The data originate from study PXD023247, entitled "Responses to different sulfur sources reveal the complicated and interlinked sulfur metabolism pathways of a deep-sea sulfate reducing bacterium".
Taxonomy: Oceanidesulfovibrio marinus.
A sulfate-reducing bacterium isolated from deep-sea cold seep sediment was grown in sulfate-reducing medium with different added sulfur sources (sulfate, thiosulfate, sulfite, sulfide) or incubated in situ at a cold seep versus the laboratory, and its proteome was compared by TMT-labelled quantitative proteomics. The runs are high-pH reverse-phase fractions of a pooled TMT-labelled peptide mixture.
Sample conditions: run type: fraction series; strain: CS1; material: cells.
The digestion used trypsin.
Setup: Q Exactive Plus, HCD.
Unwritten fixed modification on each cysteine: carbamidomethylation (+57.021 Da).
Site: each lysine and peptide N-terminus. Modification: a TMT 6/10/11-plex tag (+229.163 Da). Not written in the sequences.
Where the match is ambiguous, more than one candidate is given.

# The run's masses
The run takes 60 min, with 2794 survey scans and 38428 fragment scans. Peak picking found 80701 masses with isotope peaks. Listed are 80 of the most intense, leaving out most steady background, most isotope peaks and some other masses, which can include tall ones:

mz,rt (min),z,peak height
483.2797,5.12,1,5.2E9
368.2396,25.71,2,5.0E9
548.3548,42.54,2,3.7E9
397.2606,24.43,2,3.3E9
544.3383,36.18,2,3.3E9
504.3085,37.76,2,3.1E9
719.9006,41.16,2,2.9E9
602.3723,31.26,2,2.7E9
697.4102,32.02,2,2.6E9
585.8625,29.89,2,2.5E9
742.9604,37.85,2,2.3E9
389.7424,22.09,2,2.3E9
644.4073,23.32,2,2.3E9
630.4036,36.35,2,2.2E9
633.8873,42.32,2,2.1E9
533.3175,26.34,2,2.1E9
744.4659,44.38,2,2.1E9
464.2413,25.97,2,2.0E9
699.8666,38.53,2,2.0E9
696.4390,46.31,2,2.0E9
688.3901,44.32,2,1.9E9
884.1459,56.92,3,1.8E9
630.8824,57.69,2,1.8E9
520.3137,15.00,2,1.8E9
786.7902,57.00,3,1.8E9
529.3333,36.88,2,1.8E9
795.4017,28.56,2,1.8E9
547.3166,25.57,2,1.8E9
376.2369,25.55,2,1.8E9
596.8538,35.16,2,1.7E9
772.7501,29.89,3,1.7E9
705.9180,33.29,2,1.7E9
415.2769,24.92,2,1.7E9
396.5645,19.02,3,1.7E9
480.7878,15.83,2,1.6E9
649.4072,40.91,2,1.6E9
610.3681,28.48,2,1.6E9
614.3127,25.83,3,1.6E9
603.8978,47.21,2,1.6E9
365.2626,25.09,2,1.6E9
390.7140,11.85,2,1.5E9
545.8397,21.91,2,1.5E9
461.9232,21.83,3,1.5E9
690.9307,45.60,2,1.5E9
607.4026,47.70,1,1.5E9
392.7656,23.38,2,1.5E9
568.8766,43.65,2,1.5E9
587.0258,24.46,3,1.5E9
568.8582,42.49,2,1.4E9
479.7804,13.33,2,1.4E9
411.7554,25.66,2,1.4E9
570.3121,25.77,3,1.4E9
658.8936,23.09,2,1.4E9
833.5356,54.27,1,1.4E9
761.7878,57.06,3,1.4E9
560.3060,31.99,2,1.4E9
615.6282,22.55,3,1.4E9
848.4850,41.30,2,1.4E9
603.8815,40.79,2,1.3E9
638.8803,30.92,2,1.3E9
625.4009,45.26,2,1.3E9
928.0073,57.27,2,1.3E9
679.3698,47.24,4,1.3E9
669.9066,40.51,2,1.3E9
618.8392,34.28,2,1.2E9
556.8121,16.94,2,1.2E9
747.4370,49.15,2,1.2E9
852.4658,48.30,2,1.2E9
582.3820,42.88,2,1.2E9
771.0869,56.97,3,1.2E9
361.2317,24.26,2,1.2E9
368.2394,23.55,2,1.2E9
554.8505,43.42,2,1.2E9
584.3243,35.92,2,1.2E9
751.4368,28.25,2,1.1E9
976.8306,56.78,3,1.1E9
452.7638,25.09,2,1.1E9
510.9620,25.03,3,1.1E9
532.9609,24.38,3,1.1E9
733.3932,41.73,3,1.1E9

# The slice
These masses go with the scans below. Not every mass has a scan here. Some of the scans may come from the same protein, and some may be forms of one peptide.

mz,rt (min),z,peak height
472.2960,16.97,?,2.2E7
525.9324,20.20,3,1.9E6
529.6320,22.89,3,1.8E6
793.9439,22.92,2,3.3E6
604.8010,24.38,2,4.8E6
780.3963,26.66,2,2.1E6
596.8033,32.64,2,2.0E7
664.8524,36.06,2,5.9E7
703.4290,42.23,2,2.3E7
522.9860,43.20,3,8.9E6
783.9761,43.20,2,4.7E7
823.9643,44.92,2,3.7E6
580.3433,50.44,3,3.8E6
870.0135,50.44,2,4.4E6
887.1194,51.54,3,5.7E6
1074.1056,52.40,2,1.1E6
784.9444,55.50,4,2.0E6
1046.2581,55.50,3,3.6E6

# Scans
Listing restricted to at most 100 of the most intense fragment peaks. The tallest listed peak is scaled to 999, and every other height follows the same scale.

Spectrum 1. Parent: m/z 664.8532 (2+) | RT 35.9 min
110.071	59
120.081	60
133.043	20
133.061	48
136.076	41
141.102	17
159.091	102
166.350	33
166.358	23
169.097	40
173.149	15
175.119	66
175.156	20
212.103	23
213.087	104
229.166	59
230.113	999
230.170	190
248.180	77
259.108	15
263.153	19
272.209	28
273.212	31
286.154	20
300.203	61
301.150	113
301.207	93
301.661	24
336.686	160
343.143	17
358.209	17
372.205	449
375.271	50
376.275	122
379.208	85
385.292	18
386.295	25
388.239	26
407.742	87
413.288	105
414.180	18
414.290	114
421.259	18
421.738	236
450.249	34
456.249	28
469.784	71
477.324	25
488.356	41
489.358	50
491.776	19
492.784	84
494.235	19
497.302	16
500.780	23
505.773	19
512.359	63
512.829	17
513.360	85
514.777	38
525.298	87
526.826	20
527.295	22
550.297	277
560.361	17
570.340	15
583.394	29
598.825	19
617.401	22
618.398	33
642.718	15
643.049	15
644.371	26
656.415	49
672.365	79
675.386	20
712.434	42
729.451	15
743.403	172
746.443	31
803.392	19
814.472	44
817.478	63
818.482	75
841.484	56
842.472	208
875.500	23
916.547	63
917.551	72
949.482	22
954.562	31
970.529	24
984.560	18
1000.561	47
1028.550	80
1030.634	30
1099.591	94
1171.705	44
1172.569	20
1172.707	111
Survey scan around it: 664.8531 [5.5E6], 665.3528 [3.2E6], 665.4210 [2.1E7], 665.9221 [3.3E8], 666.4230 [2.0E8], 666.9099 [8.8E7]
Match: GTHFAVWAPN
Est. probability: 99%
Next best: n/a
Protein: 1,4-alpha-glucan branching enzyme GlgB (glgB, A0A6M4X8Z9)
Fragment ions: y1 133.061 | y2 230.113 | y3 301.150 | b2 388.239 | b3 525.298 | b4 672.365 | b5 743.403 | b5++ 372.205 | b6 842.472 | b6++ 421.738 | b7 1028.550 | b7++ 514.777 | b8 1099.591 | b8++ 550.297 | b9++ 598.825 | y2-H2O 212.103 | y2-NH3 213.087 | b7-H2O++ 505.773 | a3 497.302 | a4 644.371 | a6 814.472 | a7 1000.561 | int. AP-CO 141.102 | int. AP 169.097 | int. VW 286.154 | H immonium 110.071 | F immonium 120.081 | W immonium 159.091 | intact tag 230.170

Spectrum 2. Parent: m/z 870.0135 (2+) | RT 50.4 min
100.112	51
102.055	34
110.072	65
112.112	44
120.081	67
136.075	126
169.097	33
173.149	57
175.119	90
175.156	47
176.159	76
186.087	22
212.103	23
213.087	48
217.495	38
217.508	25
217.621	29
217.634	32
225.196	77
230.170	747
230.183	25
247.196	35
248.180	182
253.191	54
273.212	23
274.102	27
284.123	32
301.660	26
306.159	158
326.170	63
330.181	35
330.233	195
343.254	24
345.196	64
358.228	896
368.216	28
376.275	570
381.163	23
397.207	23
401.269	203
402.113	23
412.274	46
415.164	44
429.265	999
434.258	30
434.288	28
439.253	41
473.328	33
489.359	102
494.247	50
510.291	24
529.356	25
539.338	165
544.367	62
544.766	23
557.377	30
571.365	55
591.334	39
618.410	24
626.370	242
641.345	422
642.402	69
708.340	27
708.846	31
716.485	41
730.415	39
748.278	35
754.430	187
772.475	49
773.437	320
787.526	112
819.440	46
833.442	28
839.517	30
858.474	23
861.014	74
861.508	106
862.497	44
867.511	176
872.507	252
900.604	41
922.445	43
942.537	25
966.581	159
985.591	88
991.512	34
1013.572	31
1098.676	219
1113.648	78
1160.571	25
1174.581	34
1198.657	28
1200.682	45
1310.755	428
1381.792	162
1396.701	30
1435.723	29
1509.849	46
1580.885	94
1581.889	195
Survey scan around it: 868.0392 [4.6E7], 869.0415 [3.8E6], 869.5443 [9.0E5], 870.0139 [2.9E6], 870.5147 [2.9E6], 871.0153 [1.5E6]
Match: QAPDLIVFSYK
Est. probability: 99%
Next best: n/a
Protein: histidine kinase (DQK91_14225, A0A6P1ZHX9)
Fragment ions: y1 376.275 | y2 539.338 | y3 626.370 | y4 773.437 | y5 872.507 | y6 985.591 | y7 1098.676 | y9 1310.755 | y10 1381.792 | b1 358.228 | b2 429.265 | b4 641.345 | b5 754.430 | b6 867.511 | b7 966.581 | b8 1113.648 | b9 1200.682 | a1 330.233 | a2 401.269 | a6 839.517 | int. AP 169.097 | int. PD 213.087 | int. APD 284.123 | int. PDL 326.170 | int. APDL 397.207 | int. PDLI 439.253 | F immonium 120.081 | Y immonium 136.075 | intact tag 230.170

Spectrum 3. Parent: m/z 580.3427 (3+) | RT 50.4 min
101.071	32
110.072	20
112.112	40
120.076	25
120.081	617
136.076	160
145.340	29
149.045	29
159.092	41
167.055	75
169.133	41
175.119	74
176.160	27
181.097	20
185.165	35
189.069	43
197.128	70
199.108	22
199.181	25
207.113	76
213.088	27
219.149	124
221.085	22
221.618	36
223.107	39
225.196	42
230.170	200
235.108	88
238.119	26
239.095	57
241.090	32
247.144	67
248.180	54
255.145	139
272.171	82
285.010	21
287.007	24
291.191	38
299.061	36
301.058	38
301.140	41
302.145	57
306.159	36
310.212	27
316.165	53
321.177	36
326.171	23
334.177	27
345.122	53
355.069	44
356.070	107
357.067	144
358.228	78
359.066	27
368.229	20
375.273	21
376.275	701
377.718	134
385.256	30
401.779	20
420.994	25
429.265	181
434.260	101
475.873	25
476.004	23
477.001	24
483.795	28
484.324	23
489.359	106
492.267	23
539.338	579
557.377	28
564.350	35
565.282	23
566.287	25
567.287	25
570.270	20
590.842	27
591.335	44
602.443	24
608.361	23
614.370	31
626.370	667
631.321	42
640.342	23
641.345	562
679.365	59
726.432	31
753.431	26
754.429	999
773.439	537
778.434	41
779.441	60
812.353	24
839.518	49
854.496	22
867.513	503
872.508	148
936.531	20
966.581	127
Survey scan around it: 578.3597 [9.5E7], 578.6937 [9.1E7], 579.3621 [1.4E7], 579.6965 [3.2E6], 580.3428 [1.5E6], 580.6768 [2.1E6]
Same neutral mass as scan 2, in a different charge state and at about the same time. Shared peaks include scan 2's b5, b6, b7, y1, y2, y3, y4 and y5.
Match: QAPDLIVFSYK
Est. probability: 99%
Next best: n/a
Protein: histidine kinase (DQK91_14225, A0A6P1ZHX9)
Fragment ions: y1 376.275 | y2 539.338 | y3 626.370 | y4 773.439 | y5 872.508 | b1 358.228 | b2 429.265 | b4 641.345 | b5 754.429 | b6 867.513 | b7 966.581 | y3-H2O 608.361 | y5-H2O 854.496 | a5 726.432 | a6 839.518 | int. FS-CO 207.113 | int. PD 213.088 | int. VF-CO 219.149 | int. FS 235.108 | int. VF 247.144 | int. VFS-H2O 316.165 | int. PDL 326.171 | int. VFS 334.177 | Q immonium 101.071 | F immonium 120.081 | Y immonium 136.076 | intact tag 230.170

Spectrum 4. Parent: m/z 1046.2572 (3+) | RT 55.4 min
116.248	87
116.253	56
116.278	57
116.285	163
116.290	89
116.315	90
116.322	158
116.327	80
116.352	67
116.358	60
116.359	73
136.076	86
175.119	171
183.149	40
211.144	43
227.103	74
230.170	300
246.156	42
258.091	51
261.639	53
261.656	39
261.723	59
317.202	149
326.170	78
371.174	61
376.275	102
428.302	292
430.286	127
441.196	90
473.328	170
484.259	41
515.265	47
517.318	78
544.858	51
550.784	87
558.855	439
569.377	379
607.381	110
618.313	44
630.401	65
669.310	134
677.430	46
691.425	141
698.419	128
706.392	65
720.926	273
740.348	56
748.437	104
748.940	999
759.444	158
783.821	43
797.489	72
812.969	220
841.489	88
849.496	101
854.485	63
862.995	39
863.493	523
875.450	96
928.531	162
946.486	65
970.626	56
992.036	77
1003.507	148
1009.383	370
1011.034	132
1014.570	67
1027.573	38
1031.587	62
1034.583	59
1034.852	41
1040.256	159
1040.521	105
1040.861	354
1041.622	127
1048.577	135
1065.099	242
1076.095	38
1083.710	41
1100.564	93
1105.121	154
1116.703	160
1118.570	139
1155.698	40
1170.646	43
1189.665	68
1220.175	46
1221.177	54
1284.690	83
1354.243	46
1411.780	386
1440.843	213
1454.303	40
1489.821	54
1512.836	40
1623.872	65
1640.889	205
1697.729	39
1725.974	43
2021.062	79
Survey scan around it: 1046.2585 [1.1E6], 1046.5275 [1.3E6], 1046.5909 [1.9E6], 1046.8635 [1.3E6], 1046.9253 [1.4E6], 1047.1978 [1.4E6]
Match: SISLEKPPADQTPCLIMVEPLLAR
Est. probability: 99%
Next best: n/a
Protein: histidine kinase (DQK91_14225, A0A6P1ZHX9)
Fragment ions: y1 175.119 | y2 246.156 | y5 569.377 | y6 698.419 | y7 797.489 | y8 928.531 | y9 1041.622 | y12 1411.780 | y12++ 706.392 | y13 1512.836 | y14 1640.889 | y18 2021.062 | y18++ 1011.034 | y19++ 1189.665 | y22++ 1354.243 | b1 317.202 | b2 430.286 | b3 517.318 | b4 630.401 | b5 759.444 | b6 1116.703 | b6++ 558.855 | b7++ 607.381 | b9++ 691.425 | b10++ 748.940 | b11++ 812.969 | b12 1725.974 | b12++ 863.493 | b14++ 992.036 | b15++ 1048.577 | b16++ 1105.121 | b17++ 1170.646 | b18++ 1220.175 | b19++ 1284.690 | y14-NH3 1623.872 | b12-H2O++ 854.485 | parent-H2O+++ 1040.256 | int. PL-CO 183.149 | int. PL 211.144 | int. EP 227.103 | int. PC 258.091 | int. VEP 326.170 | int. PCL 371.174 | int. PCLI 484.259 | intact tag 230.170

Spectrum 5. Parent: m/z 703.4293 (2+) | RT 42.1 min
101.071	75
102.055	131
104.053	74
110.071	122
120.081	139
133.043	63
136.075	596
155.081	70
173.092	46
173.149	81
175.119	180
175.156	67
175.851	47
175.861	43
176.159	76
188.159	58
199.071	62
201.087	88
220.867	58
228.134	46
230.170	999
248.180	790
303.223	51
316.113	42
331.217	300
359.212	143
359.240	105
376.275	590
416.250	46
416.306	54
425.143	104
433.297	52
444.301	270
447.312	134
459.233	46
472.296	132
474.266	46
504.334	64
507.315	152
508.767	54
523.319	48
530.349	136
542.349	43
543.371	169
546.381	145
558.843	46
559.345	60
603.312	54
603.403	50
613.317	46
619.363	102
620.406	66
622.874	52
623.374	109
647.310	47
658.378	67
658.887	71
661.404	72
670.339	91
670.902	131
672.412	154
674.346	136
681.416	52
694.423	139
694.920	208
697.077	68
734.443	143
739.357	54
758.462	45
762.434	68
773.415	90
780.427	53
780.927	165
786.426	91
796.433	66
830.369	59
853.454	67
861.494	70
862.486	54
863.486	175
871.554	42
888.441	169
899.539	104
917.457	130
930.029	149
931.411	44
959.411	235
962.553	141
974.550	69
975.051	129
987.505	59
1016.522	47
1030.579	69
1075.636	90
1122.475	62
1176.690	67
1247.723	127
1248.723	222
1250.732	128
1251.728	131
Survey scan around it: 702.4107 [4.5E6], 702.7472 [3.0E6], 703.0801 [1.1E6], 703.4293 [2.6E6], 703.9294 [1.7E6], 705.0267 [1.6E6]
Match: TIVENLMK
Est. probability: 99%
Next best: n/a
Protein: histidine kinase (DQK91_14225, A0A6P1ZHX9)
Fragment ions: y1 376.275 | y2 507.315 | y3 620.406 | y4 734.443 | y5 863.486 | y6 962.553 | y7 1075.636 | b1 331.217 | b2 444.301 | b3 543.371 | b4 672.412 | b6 899.539 | b7 1030.579 | y4-NH3++ 359.212 | a1 303.223 | a2 416.306 | parent-H2O++ 694.423 | parent-NH3++ 694.920 | E immonium 102.055 | M immonium 104.053 | intact tag 230.170
Likely also present: YYGGCEYVDVAEDIAR, charge 3, m/z 703.67; its peaks: y1 175.119 | y3 359.240 | y4 474.266 | y5 603.312 | b3 613.317 | b4 670.339 | y6 674.346 | y7 773.415 | b5 830.369 | y8 888.441 | b6 959.411 | y9 987.505 | b7 1122.475

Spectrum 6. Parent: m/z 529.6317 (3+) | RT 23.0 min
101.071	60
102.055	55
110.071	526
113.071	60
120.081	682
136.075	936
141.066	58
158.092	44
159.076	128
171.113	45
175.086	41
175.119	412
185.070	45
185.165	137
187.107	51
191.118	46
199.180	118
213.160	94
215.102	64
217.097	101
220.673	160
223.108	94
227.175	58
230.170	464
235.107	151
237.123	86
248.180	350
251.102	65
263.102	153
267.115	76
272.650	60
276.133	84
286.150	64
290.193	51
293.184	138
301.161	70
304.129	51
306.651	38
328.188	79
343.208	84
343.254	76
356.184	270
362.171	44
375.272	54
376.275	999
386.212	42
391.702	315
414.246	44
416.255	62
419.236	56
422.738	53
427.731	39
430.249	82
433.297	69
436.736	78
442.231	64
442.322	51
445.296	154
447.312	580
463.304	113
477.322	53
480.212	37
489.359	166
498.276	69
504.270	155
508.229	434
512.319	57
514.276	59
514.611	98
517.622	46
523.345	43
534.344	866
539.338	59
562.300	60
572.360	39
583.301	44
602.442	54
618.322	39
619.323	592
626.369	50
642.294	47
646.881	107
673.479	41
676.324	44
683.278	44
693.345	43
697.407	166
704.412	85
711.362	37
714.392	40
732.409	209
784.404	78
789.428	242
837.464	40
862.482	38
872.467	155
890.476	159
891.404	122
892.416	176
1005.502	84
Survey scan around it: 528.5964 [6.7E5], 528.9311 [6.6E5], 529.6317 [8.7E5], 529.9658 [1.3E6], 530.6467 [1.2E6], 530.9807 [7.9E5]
Match: SSGTGLGTYSAK
Est. probability: 99%
Next best: n/a
Protein: histidine kinase (DQK91_14225, A0A6P1ZHX9)
Fragment ions: y1 376.275 | y2 447.312 | y3 534.344 | y4 697.407 | b4 562.300 | b5 619.323 | b6 732.409 | b7 789.428 | b8 890.476 | y6-H2O 837.464 | y6-H2O++ 419.236 | b6-H2O 714.392 | b8-H2O 872.467 | a6 704.412 | a8 862.482 | Y immonium 136.075 | intact tag 230.170

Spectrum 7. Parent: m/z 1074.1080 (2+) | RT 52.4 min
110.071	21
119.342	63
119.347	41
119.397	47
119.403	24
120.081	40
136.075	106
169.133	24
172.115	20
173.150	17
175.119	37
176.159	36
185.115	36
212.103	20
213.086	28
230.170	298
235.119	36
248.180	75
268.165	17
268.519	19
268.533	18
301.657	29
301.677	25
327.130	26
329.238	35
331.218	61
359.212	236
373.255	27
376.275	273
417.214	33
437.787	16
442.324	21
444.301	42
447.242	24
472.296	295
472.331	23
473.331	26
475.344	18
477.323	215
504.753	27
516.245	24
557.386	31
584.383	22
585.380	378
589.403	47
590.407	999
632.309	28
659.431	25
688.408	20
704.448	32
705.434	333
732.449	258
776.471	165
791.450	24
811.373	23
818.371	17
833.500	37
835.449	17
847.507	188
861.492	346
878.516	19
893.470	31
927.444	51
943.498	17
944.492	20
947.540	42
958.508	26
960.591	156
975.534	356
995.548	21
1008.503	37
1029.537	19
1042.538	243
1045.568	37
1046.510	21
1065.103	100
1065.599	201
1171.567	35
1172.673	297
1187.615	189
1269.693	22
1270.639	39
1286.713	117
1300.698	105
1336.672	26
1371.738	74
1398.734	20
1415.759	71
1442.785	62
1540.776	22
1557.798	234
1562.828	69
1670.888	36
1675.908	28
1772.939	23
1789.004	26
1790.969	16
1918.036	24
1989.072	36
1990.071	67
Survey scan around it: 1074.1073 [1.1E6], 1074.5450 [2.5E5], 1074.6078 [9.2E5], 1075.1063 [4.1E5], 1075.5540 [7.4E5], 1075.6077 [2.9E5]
Match: no reliable match

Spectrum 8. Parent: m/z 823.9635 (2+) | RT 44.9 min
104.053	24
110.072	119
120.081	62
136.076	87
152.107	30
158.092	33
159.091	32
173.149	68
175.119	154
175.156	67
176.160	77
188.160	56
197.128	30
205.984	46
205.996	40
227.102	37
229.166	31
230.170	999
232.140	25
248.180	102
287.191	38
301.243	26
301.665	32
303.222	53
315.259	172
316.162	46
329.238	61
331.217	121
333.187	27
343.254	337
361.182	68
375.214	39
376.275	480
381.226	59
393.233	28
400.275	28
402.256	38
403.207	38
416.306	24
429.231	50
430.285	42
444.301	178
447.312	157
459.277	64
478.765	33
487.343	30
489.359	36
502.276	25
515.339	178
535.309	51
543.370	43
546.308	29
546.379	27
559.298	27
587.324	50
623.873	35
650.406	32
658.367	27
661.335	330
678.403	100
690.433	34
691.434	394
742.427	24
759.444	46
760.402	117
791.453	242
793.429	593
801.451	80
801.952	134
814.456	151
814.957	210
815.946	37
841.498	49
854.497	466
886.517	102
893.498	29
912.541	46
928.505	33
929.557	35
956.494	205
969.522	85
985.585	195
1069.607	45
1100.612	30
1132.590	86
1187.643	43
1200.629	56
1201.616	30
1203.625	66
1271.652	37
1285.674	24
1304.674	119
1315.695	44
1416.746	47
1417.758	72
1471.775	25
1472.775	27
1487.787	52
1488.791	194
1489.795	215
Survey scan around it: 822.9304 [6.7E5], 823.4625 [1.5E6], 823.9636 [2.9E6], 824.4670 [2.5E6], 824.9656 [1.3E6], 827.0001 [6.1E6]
Match: TQSDVPVLMLTGR as its M+1 isotope
Est. probability: 99%
Next best: n/a
Protein: DNA-binding response regulator (DQK91_16745, A0A6P1ZE83)
Fragment ions: y1 175.119 | y2 232.140 | y3 333.187 | y8 886.517 | y9 985.585 | y10 1100.612 | y11 1187.643 | y12 1315.695 | b1 331.217 | b2 459.277 | b3 546.308 | b4 661.335 | b5 760.402 | b8 1069.607 | y1-NH3 158.092 | y3-NH3 316.162 | y5-H2O 559.298 | a1 303.222 | parent-H2O++ 814.456 | M immonium 104.053 | intact tag 230.170 | parent-H2O++ isotope 814.957

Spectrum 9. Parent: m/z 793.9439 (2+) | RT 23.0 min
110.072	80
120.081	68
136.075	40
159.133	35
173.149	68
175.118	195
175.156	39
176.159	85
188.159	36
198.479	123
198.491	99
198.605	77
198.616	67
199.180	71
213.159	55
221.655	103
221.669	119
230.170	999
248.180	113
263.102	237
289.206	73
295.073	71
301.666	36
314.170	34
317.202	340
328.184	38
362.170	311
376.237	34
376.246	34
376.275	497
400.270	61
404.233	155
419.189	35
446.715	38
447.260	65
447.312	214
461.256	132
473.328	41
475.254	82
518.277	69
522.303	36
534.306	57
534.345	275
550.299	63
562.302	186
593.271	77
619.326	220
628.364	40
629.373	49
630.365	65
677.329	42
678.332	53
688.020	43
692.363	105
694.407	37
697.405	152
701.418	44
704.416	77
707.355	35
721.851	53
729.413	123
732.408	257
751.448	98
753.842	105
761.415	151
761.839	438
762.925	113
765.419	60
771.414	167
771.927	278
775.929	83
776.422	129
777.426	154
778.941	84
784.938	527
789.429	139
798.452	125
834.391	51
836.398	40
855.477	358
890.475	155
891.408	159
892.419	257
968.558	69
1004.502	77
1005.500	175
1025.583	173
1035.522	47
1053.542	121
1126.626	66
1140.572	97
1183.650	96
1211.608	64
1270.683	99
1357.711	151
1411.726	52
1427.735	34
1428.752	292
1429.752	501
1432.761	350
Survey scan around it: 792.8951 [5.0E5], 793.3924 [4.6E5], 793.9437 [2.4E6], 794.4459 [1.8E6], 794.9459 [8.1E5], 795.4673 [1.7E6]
The same neutral mass as scan 6, in a different charge state and at about the same time. Recurring here: that scan's b5, b6, b7, b8, y1, y2, y3 and y4.
Match: SSGTGLGTYSAK
Est. probability: 99%
Next best: n/a
Protein: histidine kinase (DQK91_14225, A0A6P1ZHX9)
Fragment ions: y1 376.275 | y2 447.312 | y3 534.345 | y4 697.405 | y5 798.452 | y6 855.477 | y7 968.558 | y8 1025.583 | y9 1126.626 | y10 1183.650 | y11 1270.683 | b1 317.202 | b2 404.233 | b3 461.256 | b4 562.302 | b5 619.326 | b6 732.408 | b7 789.429 | b8 890.475 | b9 1053.542 | b10 1140.572 | b11 1211.608 | b7-H2O 771.414 | b9-H2O 1035.522 | a1 289.206 | a2 376.237 | a4 534.306 | a6 704.416 | parent-H2O++ 784.938 | Y immonium 136.075 | intact tag 230.170

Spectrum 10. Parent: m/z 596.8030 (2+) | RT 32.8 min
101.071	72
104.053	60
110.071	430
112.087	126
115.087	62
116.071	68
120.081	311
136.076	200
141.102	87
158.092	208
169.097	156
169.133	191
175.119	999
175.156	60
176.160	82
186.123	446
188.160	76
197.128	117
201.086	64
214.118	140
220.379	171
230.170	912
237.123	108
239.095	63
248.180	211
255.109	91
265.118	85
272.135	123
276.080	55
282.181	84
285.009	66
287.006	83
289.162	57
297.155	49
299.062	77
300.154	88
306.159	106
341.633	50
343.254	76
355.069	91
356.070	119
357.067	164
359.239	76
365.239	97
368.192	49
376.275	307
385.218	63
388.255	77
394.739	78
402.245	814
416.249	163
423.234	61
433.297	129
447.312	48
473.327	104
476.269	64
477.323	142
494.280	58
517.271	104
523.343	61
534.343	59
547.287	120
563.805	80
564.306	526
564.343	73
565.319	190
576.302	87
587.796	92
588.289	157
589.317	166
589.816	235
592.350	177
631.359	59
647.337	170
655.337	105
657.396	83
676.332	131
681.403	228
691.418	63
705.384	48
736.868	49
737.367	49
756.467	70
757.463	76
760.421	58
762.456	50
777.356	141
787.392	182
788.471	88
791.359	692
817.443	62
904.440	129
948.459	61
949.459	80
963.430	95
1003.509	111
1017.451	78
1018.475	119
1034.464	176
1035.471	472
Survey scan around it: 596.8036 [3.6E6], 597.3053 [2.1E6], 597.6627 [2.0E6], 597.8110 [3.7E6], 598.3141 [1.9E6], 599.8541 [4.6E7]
Match: WMEDLNR
Est. probability: 99%
Next best: n/a
Protein: 1,4-alpha-glucan branching enzyme GlgB (glgB, A0A6M4X8Z9)
Fragment ions: y1 175.119 | y2 289.162 | y3 402.245 | y4 517.271 | y6 777.356 | b1 416.249 | b2 547.287 | b3 676.332 | b4 791.359 | b5 904.440 | b6 1018.475 | y1-NH3 158.092 | y2-NH3 272.135 | y3-NH3 385.218 | a1 388.255 | parent-H2O++ 587.796 | parent-NH3++ 588.289 | M immonium 104.053 | R-NH3 immonium 112.087 | intact tag 230.170

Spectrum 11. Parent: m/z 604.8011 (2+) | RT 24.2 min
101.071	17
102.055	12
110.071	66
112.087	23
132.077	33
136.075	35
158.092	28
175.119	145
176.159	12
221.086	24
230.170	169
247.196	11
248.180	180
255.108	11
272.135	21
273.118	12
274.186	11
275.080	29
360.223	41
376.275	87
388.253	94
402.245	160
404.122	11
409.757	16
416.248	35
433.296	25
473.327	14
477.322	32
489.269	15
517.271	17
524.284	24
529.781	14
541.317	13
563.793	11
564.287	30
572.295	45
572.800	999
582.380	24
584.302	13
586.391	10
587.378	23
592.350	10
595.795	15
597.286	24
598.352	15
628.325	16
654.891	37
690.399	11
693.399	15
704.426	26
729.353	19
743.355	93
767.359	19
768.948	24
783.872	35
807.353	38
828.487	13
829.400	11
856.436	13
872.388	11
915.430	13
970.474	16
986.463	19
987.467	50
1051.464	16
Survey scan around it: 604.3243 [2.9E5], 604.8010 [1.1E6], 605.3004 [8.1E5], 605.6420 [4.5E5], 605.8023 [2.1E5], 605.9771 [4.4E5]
Relative to scan 10, this peptide measures about 16.00 Da heavier. The peaks in common include that scan's b1, y1, y3 and y4. Moved by the same mass: scan 10's b4 to 807.353.
Match: WM(ox)EDLNR
Est. probability: 99%
Next best: n/a
Protein: 1,4-alpha-glucan branching enzyme GlgB (glgB, A0A6M4X8Z9)
Fragment ions: y1 175.119 | y3 402.245 | y4 517.271 | b1 416.248 | b4 807.353 | y1-NH3 158.092 | y2-NH3 272.135 | y6-CH4SO 729.353 | b3-CH4SO 628.325 | b4-CH4SO 743.355 | b5-CH4SO 856.436 | a1 388.253 | parent-CH4SO++ 572.800 | parent-H2O++ 595.795 | E immonium 102.055 | R-NH3 immonium 112.087 | intact tag 230.170

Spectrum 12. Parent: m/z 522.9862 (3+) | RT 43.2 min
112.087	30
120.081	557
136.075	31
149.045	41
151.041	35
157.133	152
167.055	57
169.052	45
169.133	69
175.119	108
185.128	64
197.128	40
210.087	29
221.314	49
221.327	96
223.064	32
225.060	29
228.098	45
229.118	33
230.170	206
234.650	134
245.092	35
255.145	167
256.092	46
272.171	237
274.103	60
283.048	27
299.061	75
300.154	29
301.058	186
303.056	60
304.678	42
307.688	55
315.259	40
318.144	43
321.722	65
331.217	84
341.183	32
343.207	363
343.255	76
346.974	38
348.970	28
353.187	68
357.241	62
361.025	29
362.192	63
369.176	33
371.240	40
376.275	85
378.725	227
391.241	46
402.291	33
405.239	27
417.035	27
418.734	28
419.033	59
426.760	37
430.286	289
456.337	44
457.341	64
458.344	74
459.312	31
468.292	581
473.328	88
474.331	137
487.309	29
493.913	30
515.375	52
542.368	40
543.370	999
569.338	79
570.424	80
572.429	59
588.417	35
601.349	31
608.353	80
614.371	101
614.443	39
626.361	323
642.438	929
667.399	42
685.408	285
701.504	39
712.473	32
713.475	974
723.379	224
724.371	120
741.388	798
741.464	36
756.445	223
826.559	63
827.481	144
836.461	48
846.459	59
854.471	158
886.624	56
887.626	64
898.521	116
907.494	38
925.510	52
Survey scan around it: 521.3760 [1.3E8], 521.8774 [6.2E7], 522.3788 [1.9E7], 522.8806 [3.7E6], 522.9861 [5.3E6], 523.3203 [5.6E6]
Match: TVLVALN(deam)GTPVPR
Est. probability: 99%
Next best: n/a
Protein: 1,4-alpha-glucan branching enzyme GlgB (glgB, A0A6M4X8Z9)
Fragment ions: y1 175.119 | y2 272.171 | y3 371.240 | y4 468.292 | y4++ 234.650 | y5 569.338 | y6 626.361 | y7 741.388 | y8 854.471 | y9 925.510 | b1 331.217 | b2 430.286 | b3 543.370 | b4 642.438 | b5 713.475 | b6 826.559 | y2-NH3 255.145 | y6-H2O 608.353 | y6-H2O++ 304.678 | y7-H2O 723.379 | y7-H2O++ 362.192 | y8-H2O 836.461 | y8-H2O++ 418.734 | y9-H2O 907.494 | a2 402.291 | a3 515.375 | a4 614.443 | int. AL-CO 157.133 | int. PV-CO 169.133 | int. AL 185.128 | int. PV 197.128 | int. LN(deam) 229.118 | int. N(deam)GT-H2O 256.092 | int. N(deam)GT 274.103 | int. ALN(deam) 300.154 | R-NH3 immonium 112.087 | intact tag 230.170

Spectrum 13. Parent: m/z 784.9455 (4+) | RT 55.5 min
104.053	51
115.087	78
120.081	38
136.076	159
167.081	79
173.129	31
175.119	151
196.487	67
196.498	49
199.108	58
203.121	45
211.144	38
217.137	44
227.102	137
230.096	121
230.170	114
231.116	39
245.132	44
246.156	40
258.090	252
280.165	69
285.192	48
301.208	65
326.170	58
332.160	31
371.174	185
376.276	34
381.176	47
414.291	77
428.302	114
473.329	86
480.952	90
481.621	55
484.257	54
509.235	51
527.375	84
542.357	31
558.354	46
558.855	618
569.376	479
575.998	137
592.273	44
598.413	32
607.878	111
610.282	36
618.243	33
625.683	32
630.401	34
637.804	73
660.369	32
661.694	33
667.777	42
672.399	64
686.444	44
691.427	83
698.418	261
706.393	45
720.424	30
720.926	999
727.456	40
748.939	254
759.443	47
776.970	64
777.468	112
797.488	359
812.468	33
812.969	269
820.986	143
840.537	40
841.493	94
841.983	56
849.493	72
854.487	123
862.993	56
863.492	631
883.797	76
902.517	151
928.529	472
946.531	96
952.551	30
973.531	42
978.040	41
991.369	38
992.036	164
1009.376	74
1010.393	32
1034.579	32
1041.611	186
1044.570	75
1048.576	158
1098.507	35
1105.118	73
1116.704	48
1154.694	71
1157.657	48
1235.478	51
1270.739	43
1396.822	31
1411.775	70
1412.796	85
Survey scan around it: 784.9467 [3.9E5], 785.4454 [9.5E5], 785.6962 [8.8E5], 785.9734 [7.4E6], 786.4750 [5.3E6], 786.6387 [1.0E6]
The same neutral mass as scan 4, at another charge and at about the same time. Shared peaks include scan 4's y2, y5, y6, y7, y8, y9, y12 and y12++.
Match: SISLEKPPADQTPCLIMVEPLLAR
Est. probability: 99%
Next best: n/a
Protein: histidine kinase (DQK91_14225, A0A6P1ZHX9)
Fragment ions: y1 175.119 | y2 246.156 | y5 569.376 | y5++ 285.192 | y6 698.418 | y7 797.488 | y8 928.529 | y9 1041.611 | y10 1154.694 | y12 1411.775 | y12++ 706.393 | b4 630.401 | b5 759.443 | b6 1116.704 | b6++ 558.855 | b9++ 691.427 | b10++ 748.939 | b11++ 812.969 | b12++ 863.492 | b14++ 992.036 | b15++ 1048.576 | b16++ 1105.118 | b12-H2O++ 854.487 | int. TP 199.108 | int. MV-CO 203.121 | int. PL 211.144 | int. IM-CO 217.137 | int. EP 227.102 | int. PC-CO 230.096 | int. MV 231.116 | int. IM 245.132 | int. PC 258.090 | int. VEP 326.170 | int. PCL 371.174 | int. PPAD 381.176 | int. PCLI 484.257 | int. PPADQ 509.235 | int. PPADQT 610.282 | M immonium 104.053 | intact tag 230.170

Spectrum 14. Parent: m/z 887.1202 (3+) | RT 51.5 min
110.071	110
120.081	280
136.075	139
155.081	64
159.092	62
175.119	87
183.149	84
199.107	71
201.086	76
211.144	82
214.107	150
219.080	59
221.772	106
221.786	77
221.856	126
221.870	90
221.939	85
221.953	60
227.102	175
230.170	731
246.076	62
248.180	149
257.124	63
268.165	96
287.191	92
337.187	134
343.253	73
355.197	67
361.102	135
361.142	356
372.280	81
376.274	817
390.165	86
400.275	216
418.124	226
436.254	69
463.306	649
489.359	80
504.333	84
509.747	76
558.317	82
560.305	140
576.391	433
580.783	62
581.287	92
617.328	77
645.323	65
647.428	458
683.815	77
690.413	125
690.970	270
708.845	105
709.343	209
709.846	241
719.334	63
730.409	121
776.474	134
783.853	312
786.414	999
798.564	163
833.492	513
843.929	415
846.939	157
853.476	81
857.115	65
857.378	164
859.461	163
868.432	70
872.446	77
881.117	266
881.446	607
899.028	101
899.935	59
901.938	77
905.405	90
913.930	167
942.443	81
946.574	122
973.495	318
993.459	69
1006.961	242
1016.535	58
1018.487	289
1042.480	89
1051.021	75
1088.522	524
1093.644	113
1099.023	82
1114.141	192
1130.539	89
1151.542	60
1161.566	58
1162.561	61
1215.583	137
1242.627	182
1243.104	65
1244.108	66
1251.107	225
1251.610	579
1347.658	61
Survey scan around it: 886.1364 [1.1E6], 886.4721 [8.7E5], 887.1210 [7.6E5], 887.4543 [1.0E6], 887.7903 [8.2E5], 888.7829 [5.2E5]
Match: not identified

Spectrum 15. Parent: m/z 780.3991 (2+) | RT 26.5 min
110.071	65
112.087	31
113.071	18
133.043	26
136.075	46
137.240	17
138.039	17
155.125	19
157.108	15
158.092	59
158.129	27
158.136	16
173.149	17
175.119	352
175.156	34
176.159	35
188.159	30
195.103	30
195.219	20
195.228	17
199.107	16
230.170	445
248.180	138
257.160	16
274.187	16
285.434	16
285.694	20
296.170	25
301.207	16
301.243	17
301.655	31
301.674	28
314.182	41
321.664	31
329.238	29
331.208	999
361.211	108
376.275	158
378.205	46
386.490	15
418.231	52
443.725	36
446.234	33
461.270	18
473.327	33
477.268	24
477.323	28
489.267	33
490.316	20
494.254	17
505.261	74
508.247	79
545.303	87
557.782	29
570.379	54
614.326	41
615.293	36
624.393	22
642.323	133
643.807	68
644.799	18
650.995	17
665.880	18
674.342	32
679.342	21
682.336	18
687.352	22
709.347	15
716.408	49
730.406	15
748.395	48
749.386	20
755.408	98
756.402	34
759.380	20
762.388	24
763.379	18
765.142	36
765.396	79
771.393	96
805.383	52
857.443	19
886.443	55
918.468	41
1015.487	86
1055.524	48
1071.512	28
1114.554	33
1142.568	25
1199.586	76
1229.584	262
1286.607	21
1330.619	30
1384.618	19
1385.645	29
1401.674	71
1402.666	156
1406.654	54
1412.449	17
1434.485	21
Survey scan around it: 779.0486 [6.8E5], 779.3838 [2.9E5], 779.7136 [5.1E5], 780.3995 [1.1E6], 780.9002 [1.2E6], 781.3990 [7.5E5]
Match: MGSHIMEVDGVR
Est. probability: 99%
Next best: n/a
Protein: 1,4-alpha-glucan branching enzyme GlgB (glgB, A0A6M4X8Z9)
Fragment ions: y1 175.119 | y2 274.187 | y3 331.208 | y4 446.234 | y5 545.303 | y6 674.342 | y7 805.383 | y8 918.468 | y9 1055.524 | y10 1142.568 | y11 1199.586 | b1 361.211 | b2 418.231 | b3 505.261 | b4 642.323 | b5 755.408 | b6 886.443 | b6++ 443.725 | b7 1015.487 | b7++ 508.247 | b8 1114.554 | b8++ 557.782 | b9 1229.584 | b9++ 615.293 | b10 1286.607 | b10++ 643.807 | y1-H2O 157.108 | y1-NH3 158.092 | y2-NH3 257.160 | y3-NH3 314.182 | a3 477.268 | a4 614.326 | parent-H2O++ 771.393 | H immonium 110.071 | R-NH3 immonium 112.087 | intact tag 230.170

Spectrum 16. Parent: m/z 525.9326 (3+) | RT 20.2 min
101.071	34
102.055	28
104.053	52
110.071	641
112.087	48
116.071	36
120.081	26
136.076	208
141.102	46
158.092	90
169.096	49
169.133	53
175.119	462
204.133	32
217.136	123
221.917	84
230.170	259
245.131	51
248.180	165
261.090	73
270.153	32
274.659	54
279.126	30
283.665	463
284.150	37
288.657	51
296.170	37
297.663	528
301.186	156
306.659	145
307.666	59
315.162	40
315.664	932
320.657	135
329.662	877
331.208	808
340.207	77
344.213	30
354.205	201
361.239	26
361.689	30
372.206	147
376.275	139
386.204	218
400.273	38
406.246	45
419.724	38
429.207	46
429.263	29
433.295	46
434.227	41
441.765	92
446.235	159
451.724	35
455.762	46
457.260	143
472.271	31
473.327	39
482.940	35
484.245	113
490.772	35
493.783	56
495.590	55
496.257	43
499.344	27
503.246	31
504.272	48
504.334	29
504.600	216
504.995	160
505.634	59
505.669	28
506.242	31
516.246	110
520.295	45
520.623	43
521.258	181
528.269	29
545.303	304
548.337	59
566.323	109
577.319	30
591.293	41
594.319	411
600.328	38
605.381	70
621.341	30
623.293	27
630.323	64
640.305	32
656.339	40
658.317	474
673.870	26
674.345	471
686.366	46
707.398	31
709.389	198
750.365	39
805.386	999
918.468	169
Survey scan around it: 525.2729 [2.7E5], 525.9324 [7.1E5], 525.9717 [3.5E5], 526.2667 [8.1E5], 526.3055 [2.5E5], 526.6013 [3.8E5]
Compared with scan 15, the neutral mass is about 15.99 Da heavier. Shared peaks include that scan's y1, y3, y4, y5, y6, y7 and y8. Shifted by that mass, divided by the ion's charge: scan 15's b2 to 434.227, b3 to 521.258, b4 to 658.317, b6++ to 451.724, b7++ to 516.246.
Match: M(ox)GSHIMEVDGVR
Est. probability: 99%
Next best: n/a
Protein: 1,4-alpha-glucan branching enzyme GlgB (glgB, A0A6M4X8Z9)
Fragment ions: y1 175.119 | y3 331.208 | y4 446.235 | y5 545.303 | y6 674.345 | y7 805.386 | y8 918.468 | y9++ 528.269 | b2 434.227 | b3 521.258 | b4 658.317 | b4++ 329.662 | b5++ 386.204 | b6++ 451.724 | b7++ 516.246 | b9++ 623.293 | y1-NH3 158.092 | y4-NH3 429.207 | y6-H2O 656.339 | y11-H2O++ 591.293 | b3-CH4SO 457.260 | b3-H2O 503.246 | b4-CH4SO 594.319 | b4-H2O 640.305 | b4-H2O++ 320.657 | b5-CH4SO 707.398 | a4 630.323 | parent-CH4SO+++ 504.600 | int. IM-CO 217.136 | int. IM 245.131 | int. ME 261.090 | E immonium 102.055 | M immonium 104.053 | H immonium 110.071 | R-NH3 immonium 112.087 | intact tag 230.170

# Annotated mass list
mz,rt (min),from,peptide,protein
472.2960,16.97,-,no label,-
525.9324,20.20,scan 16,M(ox)GSHIMEVDGVR,glgB
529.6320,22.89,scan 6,SSGTGLGTYSAK,histidine kinase (A0A6P1ZHX9)
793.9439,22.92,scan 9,SSGTGLGTYSAK,histidine kinase (A0A6P1ZHX9)
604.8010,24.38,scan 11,WM(ox)EDLNR,glgB
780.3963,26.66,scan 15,MGSHIMEVDGVR,glgB
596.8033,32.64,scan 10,WMEDLNR,glgB
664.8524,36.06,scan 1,GTHFAVWAPN,glgB
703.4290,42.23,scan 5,TIVENLMK,histidine kinase (A0A6P1ZHX9)
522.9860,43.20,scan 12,TVLVALN(deam)GTPVPR,glgB
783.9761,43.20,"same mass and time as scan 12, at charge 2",TVLVALN(deam)GTPVPR,glgB
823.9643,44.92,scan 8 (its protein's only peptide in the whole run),TQSDVPVLMLTGR as its M+1 isotope,DNA-binding response regulator (A0A6P1ZE83) (rests on one peptide)
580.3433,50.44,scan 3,QAPDLIVFSYK,histidine kinase (A0A6P1ZHX9)
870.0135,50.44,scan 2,QAPDLIVFSYK,histidine kinase (A0A6P1ZHX9)
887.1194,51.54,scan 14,no label,-
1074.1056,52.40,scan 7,no label,-
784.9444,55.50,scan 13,SISLEKPPADQTPCLIMVEPLLAR,histidine kinase (A0A6P1ZHX9)
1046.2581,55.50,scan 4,SISLEKPPADQTPCLIMVEPLLAR,histidine kinase (A0A6P1ZHX9)

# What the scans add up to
- Scans 1, 10, 11, 12, 15 and 16: 4 peptides of 1,4-alpha-glucan branching enzyme GlgB (glgB, A0A6M4X8Z9). These scans cover residues 32-53, 513-519 and 561-573 of its 637 residues.
- Scans 2, 3, 4, 5, 6, 9 and 13: 4 peptides of histidine kinase (DQK91_14225, A0A6P1ZHX9). These scans cover residues 95-105, 372-403 and 455-466 of its 495 residues.